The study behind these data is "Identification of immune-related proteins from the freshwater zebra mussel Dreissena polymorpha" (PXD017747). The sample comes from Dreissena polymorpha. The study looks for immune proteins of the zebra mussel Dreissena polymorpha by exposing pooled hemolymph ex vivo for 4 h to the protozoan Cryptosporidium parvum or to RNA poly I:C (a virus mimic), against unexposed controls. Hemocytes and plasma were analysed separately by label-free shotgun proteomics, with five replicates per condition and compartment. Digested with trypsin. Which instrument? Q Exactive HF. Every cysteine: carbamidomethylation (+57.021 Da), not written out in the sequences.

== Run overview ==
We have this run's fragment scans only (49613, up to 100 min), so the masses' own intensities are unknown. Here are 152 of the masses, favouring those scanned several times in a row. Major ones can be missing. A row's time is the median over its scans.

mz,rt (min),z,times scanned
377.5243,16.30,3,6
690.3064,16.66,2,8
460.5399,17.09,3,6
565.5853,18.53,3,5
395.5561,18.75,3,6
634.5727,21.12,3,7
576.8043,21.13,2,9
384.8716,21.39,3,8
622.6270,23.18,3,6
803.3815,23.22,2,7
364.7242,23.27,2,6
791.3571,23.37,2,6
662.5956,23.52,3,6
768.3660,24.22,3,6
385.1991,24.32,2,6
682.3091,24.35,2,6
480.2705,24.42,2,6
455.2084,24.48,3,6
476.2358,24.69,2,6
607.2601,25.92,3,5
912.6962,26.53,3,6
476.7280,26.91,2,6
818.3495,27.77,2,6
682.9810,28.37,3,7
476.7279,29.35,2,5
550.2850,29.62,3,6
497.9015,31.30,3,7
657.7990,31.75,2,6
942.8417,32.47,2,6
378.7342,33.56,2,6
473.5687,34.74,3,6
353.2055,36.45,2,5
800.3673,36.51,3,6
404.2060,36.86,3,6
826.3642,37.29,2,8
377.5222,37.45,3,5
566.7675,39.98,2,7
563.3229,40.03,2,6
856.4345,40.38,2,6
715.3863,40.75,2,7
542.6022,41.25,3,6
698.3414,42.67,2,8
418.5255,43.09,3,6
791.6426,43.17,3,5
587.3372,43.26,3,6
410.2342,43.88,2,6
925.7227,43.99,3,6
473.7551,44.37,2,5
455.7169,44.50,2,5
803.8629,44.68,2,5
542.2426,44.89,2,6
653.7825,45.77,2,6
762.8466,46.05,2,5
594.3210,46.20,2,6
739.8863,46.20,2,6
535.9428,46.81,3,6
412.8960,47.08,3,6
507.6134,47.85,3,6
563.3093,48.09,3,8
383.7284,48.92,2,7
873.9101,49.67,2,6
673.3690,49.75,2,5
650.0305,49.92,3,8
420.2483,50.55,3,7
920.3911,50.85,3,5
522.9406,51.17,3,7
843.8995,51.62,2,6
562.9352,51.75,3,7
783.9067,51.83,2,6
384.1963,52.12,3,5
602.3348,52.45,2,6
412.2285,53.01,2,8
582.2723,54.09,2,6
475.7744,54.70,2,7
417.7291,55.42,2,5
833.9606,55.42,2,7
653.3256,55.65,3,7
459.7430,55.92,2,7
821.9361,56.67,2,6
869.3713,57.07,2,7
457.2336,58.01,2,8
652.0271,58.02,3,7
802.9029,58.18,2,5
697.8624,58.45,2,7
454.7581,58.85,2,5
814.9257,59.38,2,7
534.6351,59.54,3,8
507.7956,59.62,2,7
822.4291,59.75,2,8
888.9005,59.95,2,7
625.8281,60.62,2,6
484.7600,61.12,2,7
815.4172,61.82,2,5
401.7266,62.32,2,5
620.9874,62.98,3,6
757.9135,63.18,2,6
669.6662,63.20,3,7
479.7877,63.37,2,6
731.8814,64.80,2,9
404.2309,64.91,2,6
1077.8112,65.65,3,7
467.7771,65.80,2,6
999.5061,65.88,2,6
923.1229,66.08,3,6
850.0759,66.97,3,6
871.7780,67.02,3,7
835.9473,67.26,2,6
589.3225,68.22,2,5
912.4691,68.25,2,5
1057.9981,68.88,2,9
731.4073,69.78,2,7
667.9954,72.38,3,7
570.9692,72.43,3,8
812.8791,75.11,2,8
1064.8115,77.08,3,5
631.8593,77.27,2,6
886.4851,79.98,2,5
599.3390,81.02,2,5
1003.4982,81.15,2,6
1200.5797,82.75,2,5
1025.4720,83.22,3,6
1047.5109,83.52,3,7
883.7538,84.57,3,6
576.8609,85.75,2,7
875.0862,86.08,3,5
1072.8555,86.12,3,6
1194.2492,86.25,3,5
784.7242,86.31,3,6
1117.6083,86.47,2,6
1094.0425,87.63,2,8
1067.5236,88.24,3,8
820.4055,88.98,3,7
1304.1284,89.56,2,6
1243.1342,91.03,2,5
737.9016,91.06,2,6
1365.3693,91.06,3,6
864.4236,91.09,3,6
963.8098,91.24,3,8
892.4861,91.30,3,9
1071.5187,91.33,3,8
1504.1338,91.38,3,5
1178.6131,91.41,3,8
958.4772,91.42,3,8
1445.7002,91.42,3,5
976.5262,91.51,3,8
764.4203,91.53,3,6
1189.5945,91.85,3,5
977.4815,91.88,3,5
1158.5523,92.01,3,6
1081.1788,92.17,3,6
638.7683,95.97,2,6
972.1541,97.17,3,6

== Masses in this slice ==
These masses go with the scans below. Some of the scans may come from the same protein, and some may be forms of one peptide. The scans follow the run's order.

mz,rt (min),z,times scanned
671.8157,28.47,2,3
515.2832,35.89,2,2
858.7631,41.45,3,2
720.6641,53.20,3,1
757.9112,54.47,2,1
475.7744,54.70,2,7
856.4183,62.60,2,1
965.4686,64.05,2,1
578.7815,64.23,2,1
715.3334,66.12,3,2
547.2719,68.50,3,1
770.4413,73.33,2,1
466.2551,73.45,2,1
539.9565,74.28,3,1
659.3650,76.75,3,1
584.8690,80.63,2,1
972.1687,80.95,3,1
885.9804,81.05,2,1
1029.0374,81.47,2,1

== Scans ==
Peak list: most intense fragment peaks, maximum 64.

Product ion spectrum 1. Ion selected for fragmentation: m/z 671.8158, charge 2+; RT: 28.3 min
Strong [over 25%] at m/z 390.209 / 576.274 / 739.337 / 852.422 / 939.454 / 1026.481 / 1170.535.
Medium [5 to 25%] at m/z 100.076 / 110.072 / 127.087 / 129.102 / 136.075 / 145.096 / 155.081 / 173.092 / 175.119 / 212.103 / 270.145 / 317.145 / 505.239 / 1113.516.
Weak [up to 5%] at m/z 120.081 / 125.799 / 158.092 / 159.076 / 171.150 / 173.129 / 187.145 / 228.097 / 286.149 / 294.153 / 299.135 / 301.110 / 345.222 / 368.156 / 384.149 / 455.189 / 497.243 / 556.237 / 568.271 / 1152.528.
Match: none found

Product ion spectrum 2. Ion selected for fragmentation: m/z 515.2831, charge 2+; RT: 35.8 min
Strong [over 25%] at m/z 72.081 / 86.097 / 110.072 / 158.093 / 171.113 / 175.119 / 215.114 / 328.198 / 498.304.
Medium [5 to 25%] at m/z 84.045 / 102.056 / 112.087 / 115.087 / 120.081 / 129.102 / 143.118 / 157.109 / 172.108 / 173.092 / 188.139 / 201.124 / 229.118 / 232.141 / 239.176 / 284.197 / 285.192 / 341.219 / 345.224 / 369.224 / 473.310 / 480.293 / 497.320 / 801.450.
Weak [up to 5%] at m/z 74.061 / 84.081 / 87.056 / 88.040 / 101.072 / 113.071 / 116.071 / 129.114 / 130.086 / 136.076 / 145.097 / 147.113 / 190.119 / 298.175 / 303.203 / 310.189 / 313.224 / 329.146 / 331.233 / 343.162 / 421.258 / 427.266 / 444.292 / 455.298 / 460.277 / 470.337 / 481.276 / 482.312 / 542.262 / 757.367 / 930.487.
Match: VENVQEALK 0.98
Ion assignments:
72.081 → V immonium
84.045 → E-H2O immonium
84.081 → K-NH3 immonium
86.097 → L/I immonium
87.056 → N immonium
101.072 → Q immonium
102.056 → E immonium
129.102 → y1-H2O+
130.086 → y1-NH3+
147.113 → y1+
201.124 → a2+
229.118 → b2+
313.224 → y3-H2O+
331.233 → y3+
343.162 → b3+
460.277 → y4+
801.450 → y7+
930.487 → y8+

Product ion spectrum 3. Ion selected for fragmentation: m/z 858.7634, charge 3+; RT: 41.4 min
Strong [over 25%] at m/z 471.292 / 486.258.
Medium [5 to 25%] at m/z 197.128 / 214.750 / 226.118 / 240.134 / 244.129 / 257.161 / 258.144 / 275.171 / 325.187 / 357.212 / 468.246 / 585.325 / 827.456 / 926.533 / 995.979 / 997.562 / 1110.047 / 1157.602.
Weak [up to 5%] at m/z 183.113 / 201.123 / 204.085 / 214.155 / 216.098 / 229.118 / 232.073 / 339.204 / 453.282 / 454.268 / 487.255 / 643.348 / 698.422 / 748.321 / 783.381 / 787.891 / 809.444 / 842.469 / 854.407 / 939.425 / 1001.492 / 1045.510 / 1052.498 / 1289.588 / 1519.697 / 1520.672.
Match: LDKEVSQAESSDKCAVENIPVQK 0.75
Ion assignments:
197.128 → internal PV
201.123 → a2+
216.098 → internal SQ
229.118 → b2+
232.073 → internal CA
244.129 → internal DK
257.161 → y2-H2O+
258.144 → y2-NH3+
275.171 → y2+
325.187 → internal NIP
339.204 → b3-H2O+
357.212 → b3+
453.282 → y4-H2O+
454.268 → y4-NH3+
468.246 → b4-H2O+
471.292 → y4+
486.258 → b4+
585.325 → b5+
643.348 → y11++
698.422 → y6+
783.381 → b7-NH3+
787.891 → y14++
809.444 → y7-H2O+
827.456 → y7+
926.533 → y8+
997.562 → y9+
1052.498 → b19++
1157.602 → y10+
1289.588 → b12+

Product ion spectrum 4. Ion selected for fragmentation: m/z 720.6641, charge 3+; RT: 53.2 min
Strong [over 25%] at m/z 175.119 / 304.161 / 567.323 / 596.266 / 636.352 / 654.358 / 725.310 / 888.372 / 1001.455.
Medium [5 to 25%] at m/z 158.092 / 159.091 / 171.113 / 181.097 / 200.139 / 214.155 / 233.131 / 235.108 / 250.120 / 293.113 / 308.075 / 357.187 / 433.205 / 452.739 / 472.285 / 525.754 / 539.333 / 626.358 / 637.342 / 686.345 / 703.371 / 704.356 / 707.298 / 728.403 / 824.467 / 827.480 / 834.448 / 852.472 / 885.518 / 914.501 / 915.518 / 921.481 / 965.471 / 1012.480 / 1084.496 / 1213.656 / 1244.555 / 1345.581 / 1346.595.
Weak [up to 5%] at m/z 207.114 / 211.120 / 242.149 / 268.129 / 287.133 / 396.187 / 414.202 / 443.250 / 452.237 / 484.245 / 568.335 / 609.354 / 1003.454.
Match: AREPLSPTCM(ox)LYEYEER 0.99
Ion assignments:
158.092 → y1-NH3+
175.119 → y1+
211.120 → b2-NH3+
287.133 → y2-NH3+
293.113 → internal YE
304.161 → y2+
308.075 → internal CM(ox)
357.187 → b3+
433.205 → y3+
539.333 → a5+
567.323 → b5+
596.266 → y4+
626.358 → a6+
636.352 → b6-H2O+
654.358 → b6+
707.298 → y5-H2O+
725.310 → y5+
834.448 → b8-H2O+
888.372 → y6+
1001.455 → y7+
1012.480 → b9+
1084.496 → y8-CH4SO+

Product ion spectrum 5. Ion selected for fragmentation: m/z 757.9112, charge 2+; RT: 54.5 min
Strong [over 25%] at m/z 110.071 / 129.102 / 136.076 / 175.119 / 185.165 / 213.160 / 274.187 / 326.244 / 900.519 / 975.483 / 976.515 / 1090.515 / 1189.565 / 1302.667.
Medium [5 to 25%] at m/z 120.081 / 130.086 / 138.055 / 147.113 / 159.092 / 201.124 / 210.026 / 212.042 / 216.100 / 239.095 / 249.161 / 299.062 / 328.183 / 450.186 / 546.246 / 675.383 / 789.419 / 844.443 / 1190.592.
Match: LVLVDGENGQTITR 0.99
Ion assignments:
175.119 → y1+
185.165 → a2+
213.160 → b2+
326.244 → b3+
675.383 → y6+
789.419 → y7+
975.483 → y9+
1090.515 → y10+
1189.565 → y11+
1302.667 → y12+

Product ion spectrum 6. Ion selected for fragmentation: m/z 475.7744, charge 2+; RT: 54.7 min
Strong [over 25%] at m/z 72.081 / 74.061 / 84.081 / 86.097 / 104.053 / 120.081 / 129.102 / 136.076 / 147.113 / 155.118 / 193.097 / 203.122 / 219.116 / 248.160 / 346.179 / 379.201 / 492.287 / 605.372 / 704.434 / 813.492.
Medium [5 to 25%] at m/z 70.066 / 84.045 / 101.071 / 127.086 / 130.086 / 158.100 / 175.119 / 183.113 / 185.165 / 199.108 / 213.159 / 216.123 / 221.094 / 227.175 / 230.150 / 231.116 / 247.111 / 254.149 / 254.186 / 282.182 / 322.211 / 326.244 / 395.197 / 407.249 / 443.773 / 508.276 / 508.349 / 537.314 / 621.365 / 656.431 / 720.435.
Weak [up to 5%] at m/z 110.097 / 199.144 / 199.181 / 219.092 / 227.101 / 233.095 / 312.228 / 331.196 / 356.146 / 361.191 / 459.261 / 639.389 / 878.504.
Match: MLTILMTK 0.80
Ion assignments:
74.061 → T immonium
84.081 → K-NH3 immonium
86.097 → L/I immonium
104.053 → M immonium
129.102 → y1-H2O+
130.086 → y1-NH3+
147.113 → y1+
230.150 → y2-H2O+
248.160 → y2+
346.179 → b3+
361.191 → y3-H2O+
379.201 → y3+
459.261 → b4+
492.287 → y4+
605.372 → y5+

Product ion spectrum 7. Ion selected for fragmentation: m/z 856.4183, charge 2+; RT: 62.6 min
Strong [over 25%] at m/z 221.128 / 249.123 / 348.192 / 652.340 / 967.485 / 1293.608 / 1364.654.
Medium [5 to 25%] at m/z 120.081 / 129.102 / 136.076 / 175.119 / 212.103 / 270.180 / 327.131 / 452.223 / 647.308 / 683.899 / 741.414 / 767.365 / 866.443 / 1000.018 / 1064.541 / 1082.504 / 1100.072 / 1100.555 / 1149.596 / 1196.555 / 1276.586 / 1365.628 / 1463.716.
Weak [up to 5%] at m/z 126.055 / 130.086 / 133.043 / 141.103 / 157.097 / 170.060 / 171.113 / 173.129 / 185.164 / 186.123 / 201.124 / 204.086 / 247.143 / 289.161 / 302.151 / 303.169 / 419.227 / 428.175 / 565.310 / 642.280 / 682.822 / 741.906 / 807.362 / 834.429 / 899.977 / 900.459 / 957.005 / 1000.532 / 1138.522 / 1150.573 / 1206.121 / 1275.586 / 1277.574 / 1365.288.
Match: TFVAPNDTVDSIYNR 0.99
Ion assignments:
120.081 → F immonium
136.076 → Y immonium
171.113 → internal VA
173.129 → internal TV-CO
175.119 → y1+
201.124 → internal TV
212.103 → internal PN
221.128 → a2+
247.143 → internal FV
249.123 → b2+
289.161 → y2+
327.131 → internal PND
348.192 → b3+
419.227 → b4+
428.175 → internal PNDT
452.223 → y3+
565.310 → y4+
647.308 → y11++
652.340 → y5+
682.822 → y12++
767.365 → y6+
866.443 → y7+
967.485 → y8+
1082.504 → y9+
1196.555 → y10+
1275.586 → y11-H2O+
1276.586 → y11-NH3+
1293.608 → y11+
1364.654 → y12+
1463.716 → y13+

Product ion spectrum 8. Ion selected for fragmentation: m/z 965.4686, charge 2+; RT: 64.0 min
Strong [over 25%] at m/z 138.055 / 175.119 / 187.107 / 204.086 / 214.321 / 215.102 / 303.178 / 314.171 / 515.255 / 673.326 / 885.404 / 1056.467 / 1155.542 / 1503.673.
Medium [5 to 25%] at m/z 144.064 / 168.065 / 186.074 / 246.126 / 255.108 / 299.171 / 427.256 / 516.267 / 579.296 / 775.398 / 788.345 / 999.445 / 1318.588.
Match: DVVLGQYVGNPDGTPDQR 0.99
Ion assignments:
175.119 → y1+
187.107 → a2+
215.102 → b2+
299.171 → internal LGQ
303.178 → y2+
314.171 → b3+
427.256 → b4+
515.255 → y4+
673.326 → y6+
775.398 → b7+
788.345 → y7+
885.404 → y8+
999.445 → y9+
1056.467 → y10+
1155.542 → y11+
1318.588 → y12+
1503.673 → y14+

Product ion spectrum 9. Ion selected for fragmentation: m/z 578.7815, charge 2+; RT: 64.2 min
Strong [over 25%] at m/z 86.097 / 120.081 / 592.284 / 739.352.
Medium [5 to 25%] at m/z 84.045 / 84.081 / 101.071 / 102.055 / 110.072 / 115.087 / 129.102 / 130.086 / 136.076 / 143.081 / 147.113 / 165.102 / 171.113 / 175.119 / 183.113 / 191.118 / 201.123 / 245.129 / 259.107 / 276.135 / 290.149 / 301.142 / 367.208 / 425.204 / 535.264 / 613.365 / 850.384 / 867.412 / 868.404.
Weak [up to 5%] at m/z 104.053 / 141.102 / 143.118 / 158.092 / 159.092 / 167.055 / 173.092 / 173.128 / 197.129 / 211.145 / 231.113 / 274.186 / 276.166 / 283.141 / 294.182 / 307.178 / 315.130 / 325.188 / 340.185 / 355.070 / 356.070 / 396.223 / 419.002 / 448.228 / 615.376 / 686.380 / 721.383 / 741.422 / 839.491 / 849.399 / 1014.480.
Match: AAFQFGSSWR 0.75
Ion assignments:
84.045 → Q-NH3 immonium
101.071 → Q immonium
115.087 → a2+
120.081 → F immonium
143.081 → b2+
158.092 → y1-NH3+
159.092 → W immonium
175.119 → y1+
276.135 → internal FQ
290.149 → b3+
425.204 → y7-H2O++
448.228 → y3+
535.264 → y4+
592.284 → y5+
739.352 → y6+
849.399 → y7-H2O+
850.384 → y7-NH3+
867.412 → y7+
1014.480 → y8+

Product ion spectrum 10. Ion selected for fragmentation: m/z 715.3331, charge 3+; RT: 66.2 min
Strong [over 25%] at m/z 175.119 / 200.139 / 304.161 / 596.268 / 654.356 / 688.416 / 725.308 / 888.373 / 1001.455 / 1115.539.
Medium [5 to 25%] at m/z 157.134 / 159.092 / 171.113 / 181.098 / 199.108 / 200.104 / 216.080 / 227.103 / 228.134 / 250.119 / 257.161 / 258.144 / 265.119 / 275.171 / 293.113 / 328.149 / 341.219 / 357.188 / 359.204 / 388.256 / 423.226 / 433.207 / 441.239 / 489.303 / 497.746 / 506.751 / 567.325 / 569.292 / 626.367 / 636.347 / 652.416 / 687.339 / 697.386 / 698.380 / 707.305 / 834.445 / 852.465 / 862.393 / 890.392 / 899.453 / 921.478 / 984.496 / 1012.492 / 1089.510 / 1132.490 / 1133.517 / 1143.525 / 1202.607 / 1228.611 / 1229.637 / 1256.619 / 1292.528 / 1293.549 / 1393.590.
Against scan 4, the neutral mass is about 15.99 Da lighter. The peaks in common include that scan's b9+, y1+, y2+, y3+, y4+, y5+, y6+ and y7+.
Match: AREPLSPTCMLYEYEER 0.99
Ion assignments:
171.113 → internal PT-CO
175.119 → y1+
181.098 → internal PT-H2O
199.108 → internal PT
227.103 → internal EP
265.119 → internal YE-CO
293.113 → internal YE
304.161 → y2+
357.188 → b3+
433.207 → y3+
497.746 → b9-H2O++
506.751 → b9++
567.325 → b5+
596.268 → y4+
626.367 → a6+
636.347 → b6-H2O+
654.356 → b6+
707.305 → y5-H2O+
725.308 → y5+
834.445 → b8-H2O+
852.465 → b8+
888.373 → y6+
984.496 → a9+
1001.455 → y7+
1012.492 → b9+
1115.539 → a10+
1132.490 → y8+
1143.525 → b10+
1228.611 → a11+
1256.619 → b11+
1292.528 → y9+
1393.590 → y10+

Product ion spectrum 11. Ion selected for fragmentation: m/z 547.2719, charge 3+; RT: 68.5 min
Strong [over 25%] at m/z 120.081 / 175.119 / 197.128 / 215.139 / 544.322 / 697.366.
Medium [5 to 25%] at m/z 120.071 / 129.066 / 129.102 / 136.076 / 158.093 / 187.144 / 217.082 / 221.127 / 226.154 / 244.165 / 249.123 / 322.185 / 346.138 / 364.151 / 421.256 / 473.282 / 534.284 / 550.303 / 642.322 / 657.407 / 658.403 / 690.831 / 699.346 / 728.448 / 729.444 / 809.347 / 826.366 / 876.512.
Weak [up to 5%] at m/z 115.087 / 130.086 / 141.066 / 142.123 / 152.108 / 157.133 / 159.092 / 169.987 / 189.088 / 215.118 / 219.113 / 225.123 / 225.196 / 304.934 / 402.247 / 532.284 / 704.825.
Match: ELNSERDVFEVFR 0.98
Ion assignments:
120.081 → F immonium
158.093 → y1-NH3+
175.119 → y1+
215.139 → a2+
225.123 → b2-H2O+
322.185 → y2+
421.256 → y3+
532.284 → y4-H2O+
534.284 → y8++
550.303 → y4+
642.322 → y10++
690.831 → y11-NH3++
697.366 → y5+
699.346 → y11++
826.366 → b7-H2O+
Apparently also in the isolation window: DTFALAAAVGR (2+), giving b2+ 217.082, b3+ 364.151, y4+ 402.247, y5+ 473.282, y6+ 544.322, y7+ 657.407

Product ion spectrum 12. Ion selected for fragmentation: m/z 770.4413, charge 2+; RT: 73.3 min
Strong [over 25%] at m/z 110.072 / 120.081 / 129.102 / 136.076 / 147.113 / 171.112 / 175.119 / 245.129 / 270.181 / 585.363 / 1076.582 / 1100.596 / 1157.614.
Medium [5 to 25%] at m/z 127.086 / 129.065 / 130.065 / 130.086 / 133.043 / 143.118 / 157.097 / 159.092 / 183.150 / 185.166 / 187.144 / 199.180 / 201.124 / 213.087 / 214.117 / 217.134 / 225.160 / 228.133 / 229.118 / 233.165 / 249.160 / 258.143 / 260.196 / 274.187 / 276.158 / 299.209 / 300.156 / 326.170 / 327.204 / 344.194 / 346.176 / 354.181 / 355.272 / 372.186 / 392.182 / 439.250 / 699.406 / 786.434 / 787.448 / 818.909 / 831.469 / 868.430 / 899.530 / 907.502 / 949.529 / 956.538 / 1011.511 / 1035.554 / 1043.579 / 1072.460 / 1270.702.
Match: VGIIGGSGLSNPDILK 0.99
Ion assignments:
129.102 → a2+
130.086 → y1-NH3+
143.118 → internal GI-CO
147.113 → y1+
157.097 → b2+
171.112 → internal GI
201.124 → internal LS
213.087 → internal PD
228.133 → internal IGG
229.118 → internal DI
258.143 → internal SGL
260.196 → y2+
270.181 → b3+
326.170 → internal PDI
355.272 → y3-H2O+
372.186 → internal GLSN
585.363 → y5+
699.406 → y6+
786.434 → y7+
899.530 → y8+
956.538 → y9+
1035.554 → b12-NH3+
1043.579 → y10+
1100.596 → y11+
1157.614 → y12+
1270.702 → y13+

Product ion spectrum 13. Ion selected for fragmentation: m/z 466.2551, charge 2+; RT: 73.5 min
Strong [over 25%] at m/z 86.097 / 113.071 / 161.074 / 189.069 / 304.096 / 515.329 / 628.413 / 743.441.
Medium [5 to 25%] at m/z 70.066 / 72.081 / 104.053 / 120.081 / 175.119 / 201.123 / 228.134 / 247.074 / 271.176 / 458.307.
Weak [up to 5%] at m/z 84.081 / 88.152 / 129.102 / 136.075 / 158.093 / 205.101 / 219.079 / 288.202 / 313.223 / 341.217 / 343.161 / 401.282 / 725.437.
Match: (ac)-M(ox)NILNIR 0.98
Ion assignments:
86.097 → L/I immonium
104.053 → M immonium
158.093 → y1-NH3+
175.119 → y1+
228.134 → internal NI
271.176 → y2-NH3+
288.202 → y2+
304.096 → b2+
341.217 → internal NIL
515.329 → y4+
628.413 → y5+
725.437 → y6-NH3+

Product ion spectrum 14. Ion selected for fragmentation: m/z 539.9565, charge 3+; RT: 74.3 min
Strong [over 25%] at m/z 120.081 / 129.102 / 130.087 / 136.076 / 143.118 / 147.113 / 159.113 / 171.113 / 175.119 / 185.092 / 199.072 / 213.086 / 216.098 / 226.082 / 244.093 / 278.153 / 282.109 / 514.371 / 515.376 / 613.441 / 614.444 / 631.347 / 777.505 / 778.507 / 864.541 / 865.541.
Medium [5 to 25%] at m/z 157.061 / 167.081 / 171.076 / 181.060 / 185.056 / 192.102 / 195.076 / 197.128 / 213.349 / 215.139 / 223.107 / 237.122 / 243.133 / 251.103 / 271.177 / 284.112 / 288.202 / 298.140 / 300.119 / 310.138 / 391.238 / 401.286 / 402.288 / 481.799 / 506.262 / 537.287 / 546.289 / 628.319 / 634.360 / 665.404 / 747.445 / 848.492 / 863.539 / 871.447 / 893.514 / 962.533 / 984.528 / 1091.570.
Match: NEIGLENTLKDIMK 0.99
Ion assignments:
129.102 → y1-H2O+
130.087 → y1-NH3+
147.113 → y1+
216.098 → a2+
226.082 → b2-H2O+
244.093 → b2+
278.153 → y2+
391.238 → y3+
506.262 → y4+
537.287 → y9-H2O++
546.289 → y9++
631.347 → y11++
634.360 → y5+
747.445 → y6+
848.492 → y7+
962.533 → y8+
1091.570 → y9+

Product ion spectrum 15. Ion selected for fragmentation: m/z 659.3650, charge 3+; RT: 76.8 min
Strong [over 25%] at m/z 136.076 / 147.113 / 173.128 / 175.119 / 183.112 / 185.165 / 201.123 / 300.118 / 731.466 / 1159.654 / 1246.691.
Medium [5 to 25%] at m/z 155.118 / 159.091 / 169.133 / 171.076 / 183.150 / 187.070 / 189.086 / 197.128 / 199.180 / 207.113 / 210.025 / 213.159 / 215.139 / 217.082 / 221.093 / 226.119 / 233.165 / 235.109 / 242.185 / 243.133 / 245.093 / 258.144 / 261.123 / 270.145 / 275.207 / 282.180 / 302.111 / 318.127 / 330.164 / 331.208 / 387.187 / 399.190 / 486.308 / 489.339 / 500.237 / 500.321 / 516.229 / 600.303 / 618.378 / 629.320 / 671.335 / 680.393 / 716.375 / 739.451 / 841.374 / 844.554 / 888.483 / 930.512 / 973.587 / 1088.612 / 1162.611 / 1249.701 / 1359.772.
Match: VTVTSELSADELLETLKK 0.99
Ion assignments:
147.113 → y1+
171.076 → internal TS-H2O
173.128 → a2+
183.112 → b2-H2O+
187.070 → internal AD
189.086 → internal TS
197.128 → internal TL-H2O
201.123 → b2+
215.139 → internal TL
217.082 → internal SE
242.185 → internal LK
243.133 → internal EL
275.207 → y2+
282.180 → b3-H2O+
300.118 → internal TSE-H2O
318.127 → internal TSE
330.164 → internal SEL
387.187 → internal LSAD
489.339 → y4+
618.378 → y5+
680.393 → y12++
731.466 → y6+
844.554 → y7+
973.587 → y8+
1088.612 → y9+
1159.654 → y10+
1246.691 → y11+
1359.772 → y12+

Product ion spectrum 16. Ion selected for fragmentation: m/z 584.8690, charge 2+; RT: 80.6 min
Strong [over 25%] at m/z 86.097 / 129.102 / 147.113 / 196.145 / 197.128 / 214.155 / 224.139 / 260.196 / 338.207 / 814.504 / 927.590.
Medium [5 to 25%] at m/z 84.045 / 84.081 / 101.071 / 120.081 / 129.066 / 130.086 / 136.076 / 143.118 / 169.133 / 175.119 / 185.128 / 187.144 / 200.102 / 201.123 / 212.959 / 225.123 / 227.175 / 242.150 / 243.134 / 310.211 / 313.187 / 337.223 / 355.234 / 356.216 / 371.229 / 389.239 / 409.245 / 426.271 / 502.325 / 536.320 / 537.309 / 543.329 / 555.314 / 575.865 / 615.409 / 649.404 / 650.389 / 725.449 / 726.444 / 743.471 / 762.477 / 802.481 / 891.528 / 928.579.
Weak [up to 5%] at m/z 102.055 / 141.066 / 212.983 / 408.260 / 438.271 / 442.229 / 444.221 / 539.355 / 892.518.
Match: QLLAQILELK 0.99
Ion assignments:
84.045 → E-H2O immonium
84.081 → K-NH3 immonium
86.097 → L/I immonium
101.071 → a1+
102.055 → E immonium
129.102 → y1-H2O+
130.086 → y1-NH3+
147.113 → y1+
185.128 → internal LA
200.102 → internal AQ
214.155 → a2+
224.139 → b2-H2O+
225.123 → b2-NH3+
227.175 → internal LL
242.150 → b2+
243.134 → internal LE
260.196 → y2+
313.187 → internal LAQ
337.223 → b3-H2O+
338.207 → b3-NH3+
355.234 → b3+
356.216 → internal ILE
371.229 → y3-H2O+
389.239 → y3+
408.260 → b4-H2O+
409.245 → b4-NH3+
426.271 → b4+
502.325 → y4+
536.320 → b5-H2O+
537.309 → b5-NH3+
575.865 → precursor-H2O++
615.409 → y5+
649.404 → b6-H2O+
650.389 → b6-NH3+
725.449 → y6-H2O+
726.444 → y6-NH3+
743.471 → y6+
814.504 → y7+
891.528 → b8-H2O+
892.518 → b8-NH3+
927.590 → y8+

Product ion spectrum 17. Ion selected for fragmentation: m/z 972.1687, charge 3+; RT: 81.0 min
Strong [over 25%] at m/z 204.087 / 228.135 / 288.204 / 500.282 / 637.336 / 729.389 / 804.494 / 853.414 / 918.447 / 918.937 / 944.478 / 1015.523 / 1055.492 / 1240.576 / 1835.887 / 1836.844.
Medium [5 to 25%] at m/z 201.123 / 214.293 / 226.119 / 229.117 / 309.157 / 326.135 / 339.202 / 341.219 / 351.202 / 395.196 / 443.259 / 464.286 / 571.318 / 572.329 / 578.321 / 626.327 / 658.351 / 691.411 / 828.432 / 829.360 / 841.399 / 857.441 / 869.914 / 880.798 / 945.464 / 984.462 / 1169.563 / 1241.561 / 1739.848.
Match: AGFPPGVINILPGPGSSIGQAMSEHPDIR 0.90
Ion assignments:
288.204 → y2+
309.157 → internal PGPG
341.219 → internal INI
351.202 → internal PPGV
464.286 → internal PPGVI
500.282 → y4+
626.327 → b7+
637.336 → y5+
841.399 → y16++
853.414 → y7+
869.914 → y17++
918.447 → y18++
984.462 → y8+
1055.492 → y9+
1240.576 → y11+
1835.887 → y18+

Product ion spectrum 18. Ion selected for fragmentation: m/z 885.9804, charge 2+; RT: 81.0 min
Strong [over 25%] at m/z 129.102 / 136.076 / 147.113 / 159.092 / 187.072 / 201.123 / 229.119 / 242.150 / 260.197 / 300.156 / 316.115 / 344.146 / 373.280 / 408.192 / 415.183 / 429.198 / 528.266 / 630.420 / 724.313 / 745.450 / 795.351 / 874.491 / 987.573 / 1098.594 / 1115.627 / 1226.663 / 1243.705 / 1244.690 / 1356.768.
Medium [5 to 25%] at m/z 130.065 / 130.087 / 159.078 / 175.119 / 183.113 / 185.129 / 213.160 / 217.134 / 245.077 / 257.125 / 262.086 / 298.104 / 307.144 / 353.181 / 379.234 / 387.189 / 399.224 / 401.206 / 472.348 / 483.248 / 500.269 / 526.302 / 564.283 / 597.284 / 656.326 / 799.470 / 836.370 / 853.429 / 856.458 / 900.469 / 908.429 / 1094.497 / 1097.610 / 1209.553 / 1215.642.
Match: VEDALQQLEDGTVLIK 0.99
Ion assignments:
129.102 → y1-H2O+
130.087 → y1-NH3+
147.113 → y1+
159.078 → internal GT
185.129 → internal AL
187.072 → internal DA
201.123 → a2+
213.160 → internal VL
229.119 → b2+
242.150 → internal LQ
245.077 → internal ED
257.125 → internal QQ
260.197 → y2+
298.104 → internal EDA-H2O
300.156 → internal DAL
316.115 → internal EDA
344.146 → b3+
373.280 → y3+
387.189 → a4+
415.183 → b4+
429.198 → internal EDAL
472.348 → y4+
500.269 → a5+
528.266 → b5+
630.420 → y6+
656.326 → b6+
745.450 → y7+
874.491 → y8+
987.573 → y9+
1097.610 → y10-H2O+
1098.594 → y10-NH3+
1115.627 → y10+
1226.663 → y11-NH3+
1243.705 → y11+
1356.768 → y12+

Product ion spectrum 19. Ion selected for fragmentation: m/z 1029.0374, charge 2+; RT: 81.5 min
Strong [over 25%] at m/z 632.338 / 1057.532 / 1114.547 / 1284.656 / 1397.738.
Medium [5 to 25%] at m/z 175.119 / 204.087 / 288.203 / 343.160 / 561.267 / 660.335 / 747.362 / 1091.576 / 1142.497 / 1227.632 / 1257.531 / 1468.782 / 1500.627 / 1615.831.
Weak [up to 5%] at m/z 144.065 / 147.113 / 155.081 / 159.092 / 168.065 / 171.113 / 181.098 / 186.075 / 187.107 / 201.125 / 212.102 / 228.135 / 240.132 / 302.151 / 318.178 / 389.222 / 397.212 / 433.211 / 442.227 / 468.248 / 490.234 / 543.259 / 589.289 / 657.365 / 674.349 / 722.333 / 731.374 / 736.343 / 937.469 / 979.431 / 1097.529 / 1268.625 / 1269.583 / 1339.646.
Match: AGVDVFAIGIGPNVDSQELR 0.99
Ion assignments:
155.081 → internal GP
171.113 → internal IG
175.119 → y1+
212.102 → internal PN
228.135 → b3+
288.203 → y2+
343.160 → b4+
433.211 → internal DVFA
442.227 → b5+
589.289 → b6+
632.338 → y5+
660.335 → b7+
747.362 → y6+
1057.532 → y9+
1097.529 → y10-NH3+
1114.547 → y10+
1227.632 → y11+
1284.656 → y12+
1397.738 → y13+
1468.782 → y14+
1615.831 → y15+

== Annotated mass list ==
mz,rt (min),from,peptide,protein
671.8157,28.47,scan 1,unassigned,-
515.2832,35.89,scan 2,VENVQEALK,C1q domain-containing protein (A0A9D4JB81)
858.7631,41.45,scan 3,LDKEVSQAESSDKCAVENIPVQK (uncertain),-
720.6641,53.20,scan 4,AREPLSPTCM(ox)LYEYEER,C1q domain-containing protein (A0A9D4JB81)
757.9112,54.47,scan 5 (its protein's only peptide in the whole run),LVLVDGENGQTITR,Thioredoxin domain-containing protein (A0A9D4LFH3) (rests on one peptide)
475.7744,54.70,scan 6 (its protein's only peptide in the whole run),MLTILMTK (uncertain),"Huntingtin (A0A9D4EXM4), if the peptide is right (rests on one peptide)"
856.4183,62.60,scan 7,TFVAPNDTVDSIYNR,formyltetrahydrofolate dehydrogenase (A0A9D4RPE9)
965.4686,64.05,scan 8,DVVLGQYVGNPDGTPDQR,Glucose-6-phosphate 1-dehydrogenase (A0A9D4NGH1)
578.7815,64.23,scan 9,AAFQFGSSWR (uncertain),-
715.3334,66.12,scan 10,AREPLSPTCMLYEYEER,C1q domain-containing protein (A0A9D4JB81)
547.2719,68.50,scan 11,ELNSERDVFEVFR,methylenetetrahydrofolate reductase (NADPH) (A0A9D4H824)
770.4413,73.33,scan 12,VGIIGGSGLSNPDILK,S-methyl-5'-thioadenosine phosphorylase (A0A9D4IHI9)
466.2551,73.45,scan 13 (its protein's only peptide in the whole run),(ac)-M(ox)NILNIR,Uncharacterized protein (A0A9D3YH90) (rests on one peptide)
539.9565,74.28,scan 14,NEIGLENTLKDIMK,C1q domain-containing protein (A0A9D4JB81)
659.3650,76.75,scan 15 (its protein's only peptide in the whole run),VTVTSELSADELLETLKK,Copper transport protein ATOX1 (A0A9D4KM87) (rests on one peptide)
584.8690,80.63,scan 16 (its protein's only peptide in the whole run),QLLAQILELK,Uncharacterized protein (A0A9D4MHB6) (rests on one peptide)
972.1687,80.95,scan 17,AGFPPGVINILPGPGSSIGQAMSEHPDIR,formyltetrahydrofolate dehydrogenase (A0A9D4RPE9)
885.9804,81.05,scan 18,VEDALQQLEDGTVLIK,a variant or close relative of C1q domain-containing protein (A0A9D4JB81)
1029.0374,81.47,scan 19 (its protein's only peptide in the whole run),AGVDVFAIGIGPNVDSQELR,VWFA domain-containing protein (A0A9D4QMB7) (rests on one peptide)

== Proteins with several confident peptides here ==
- Scans 2, 4, 10, 14 and 18: 4 peptides of C1q domain-containing protein (DPMN_133673, A0A9D4JB81) or of its close relatives.
- Scans 7 and 17: 2 peptides of formyltetrahydrofolate dehydrogenase (DPMN_000340, A0A9D4RPE9). These scans cover residues 431-445 and 893-921 of its 1181 residues.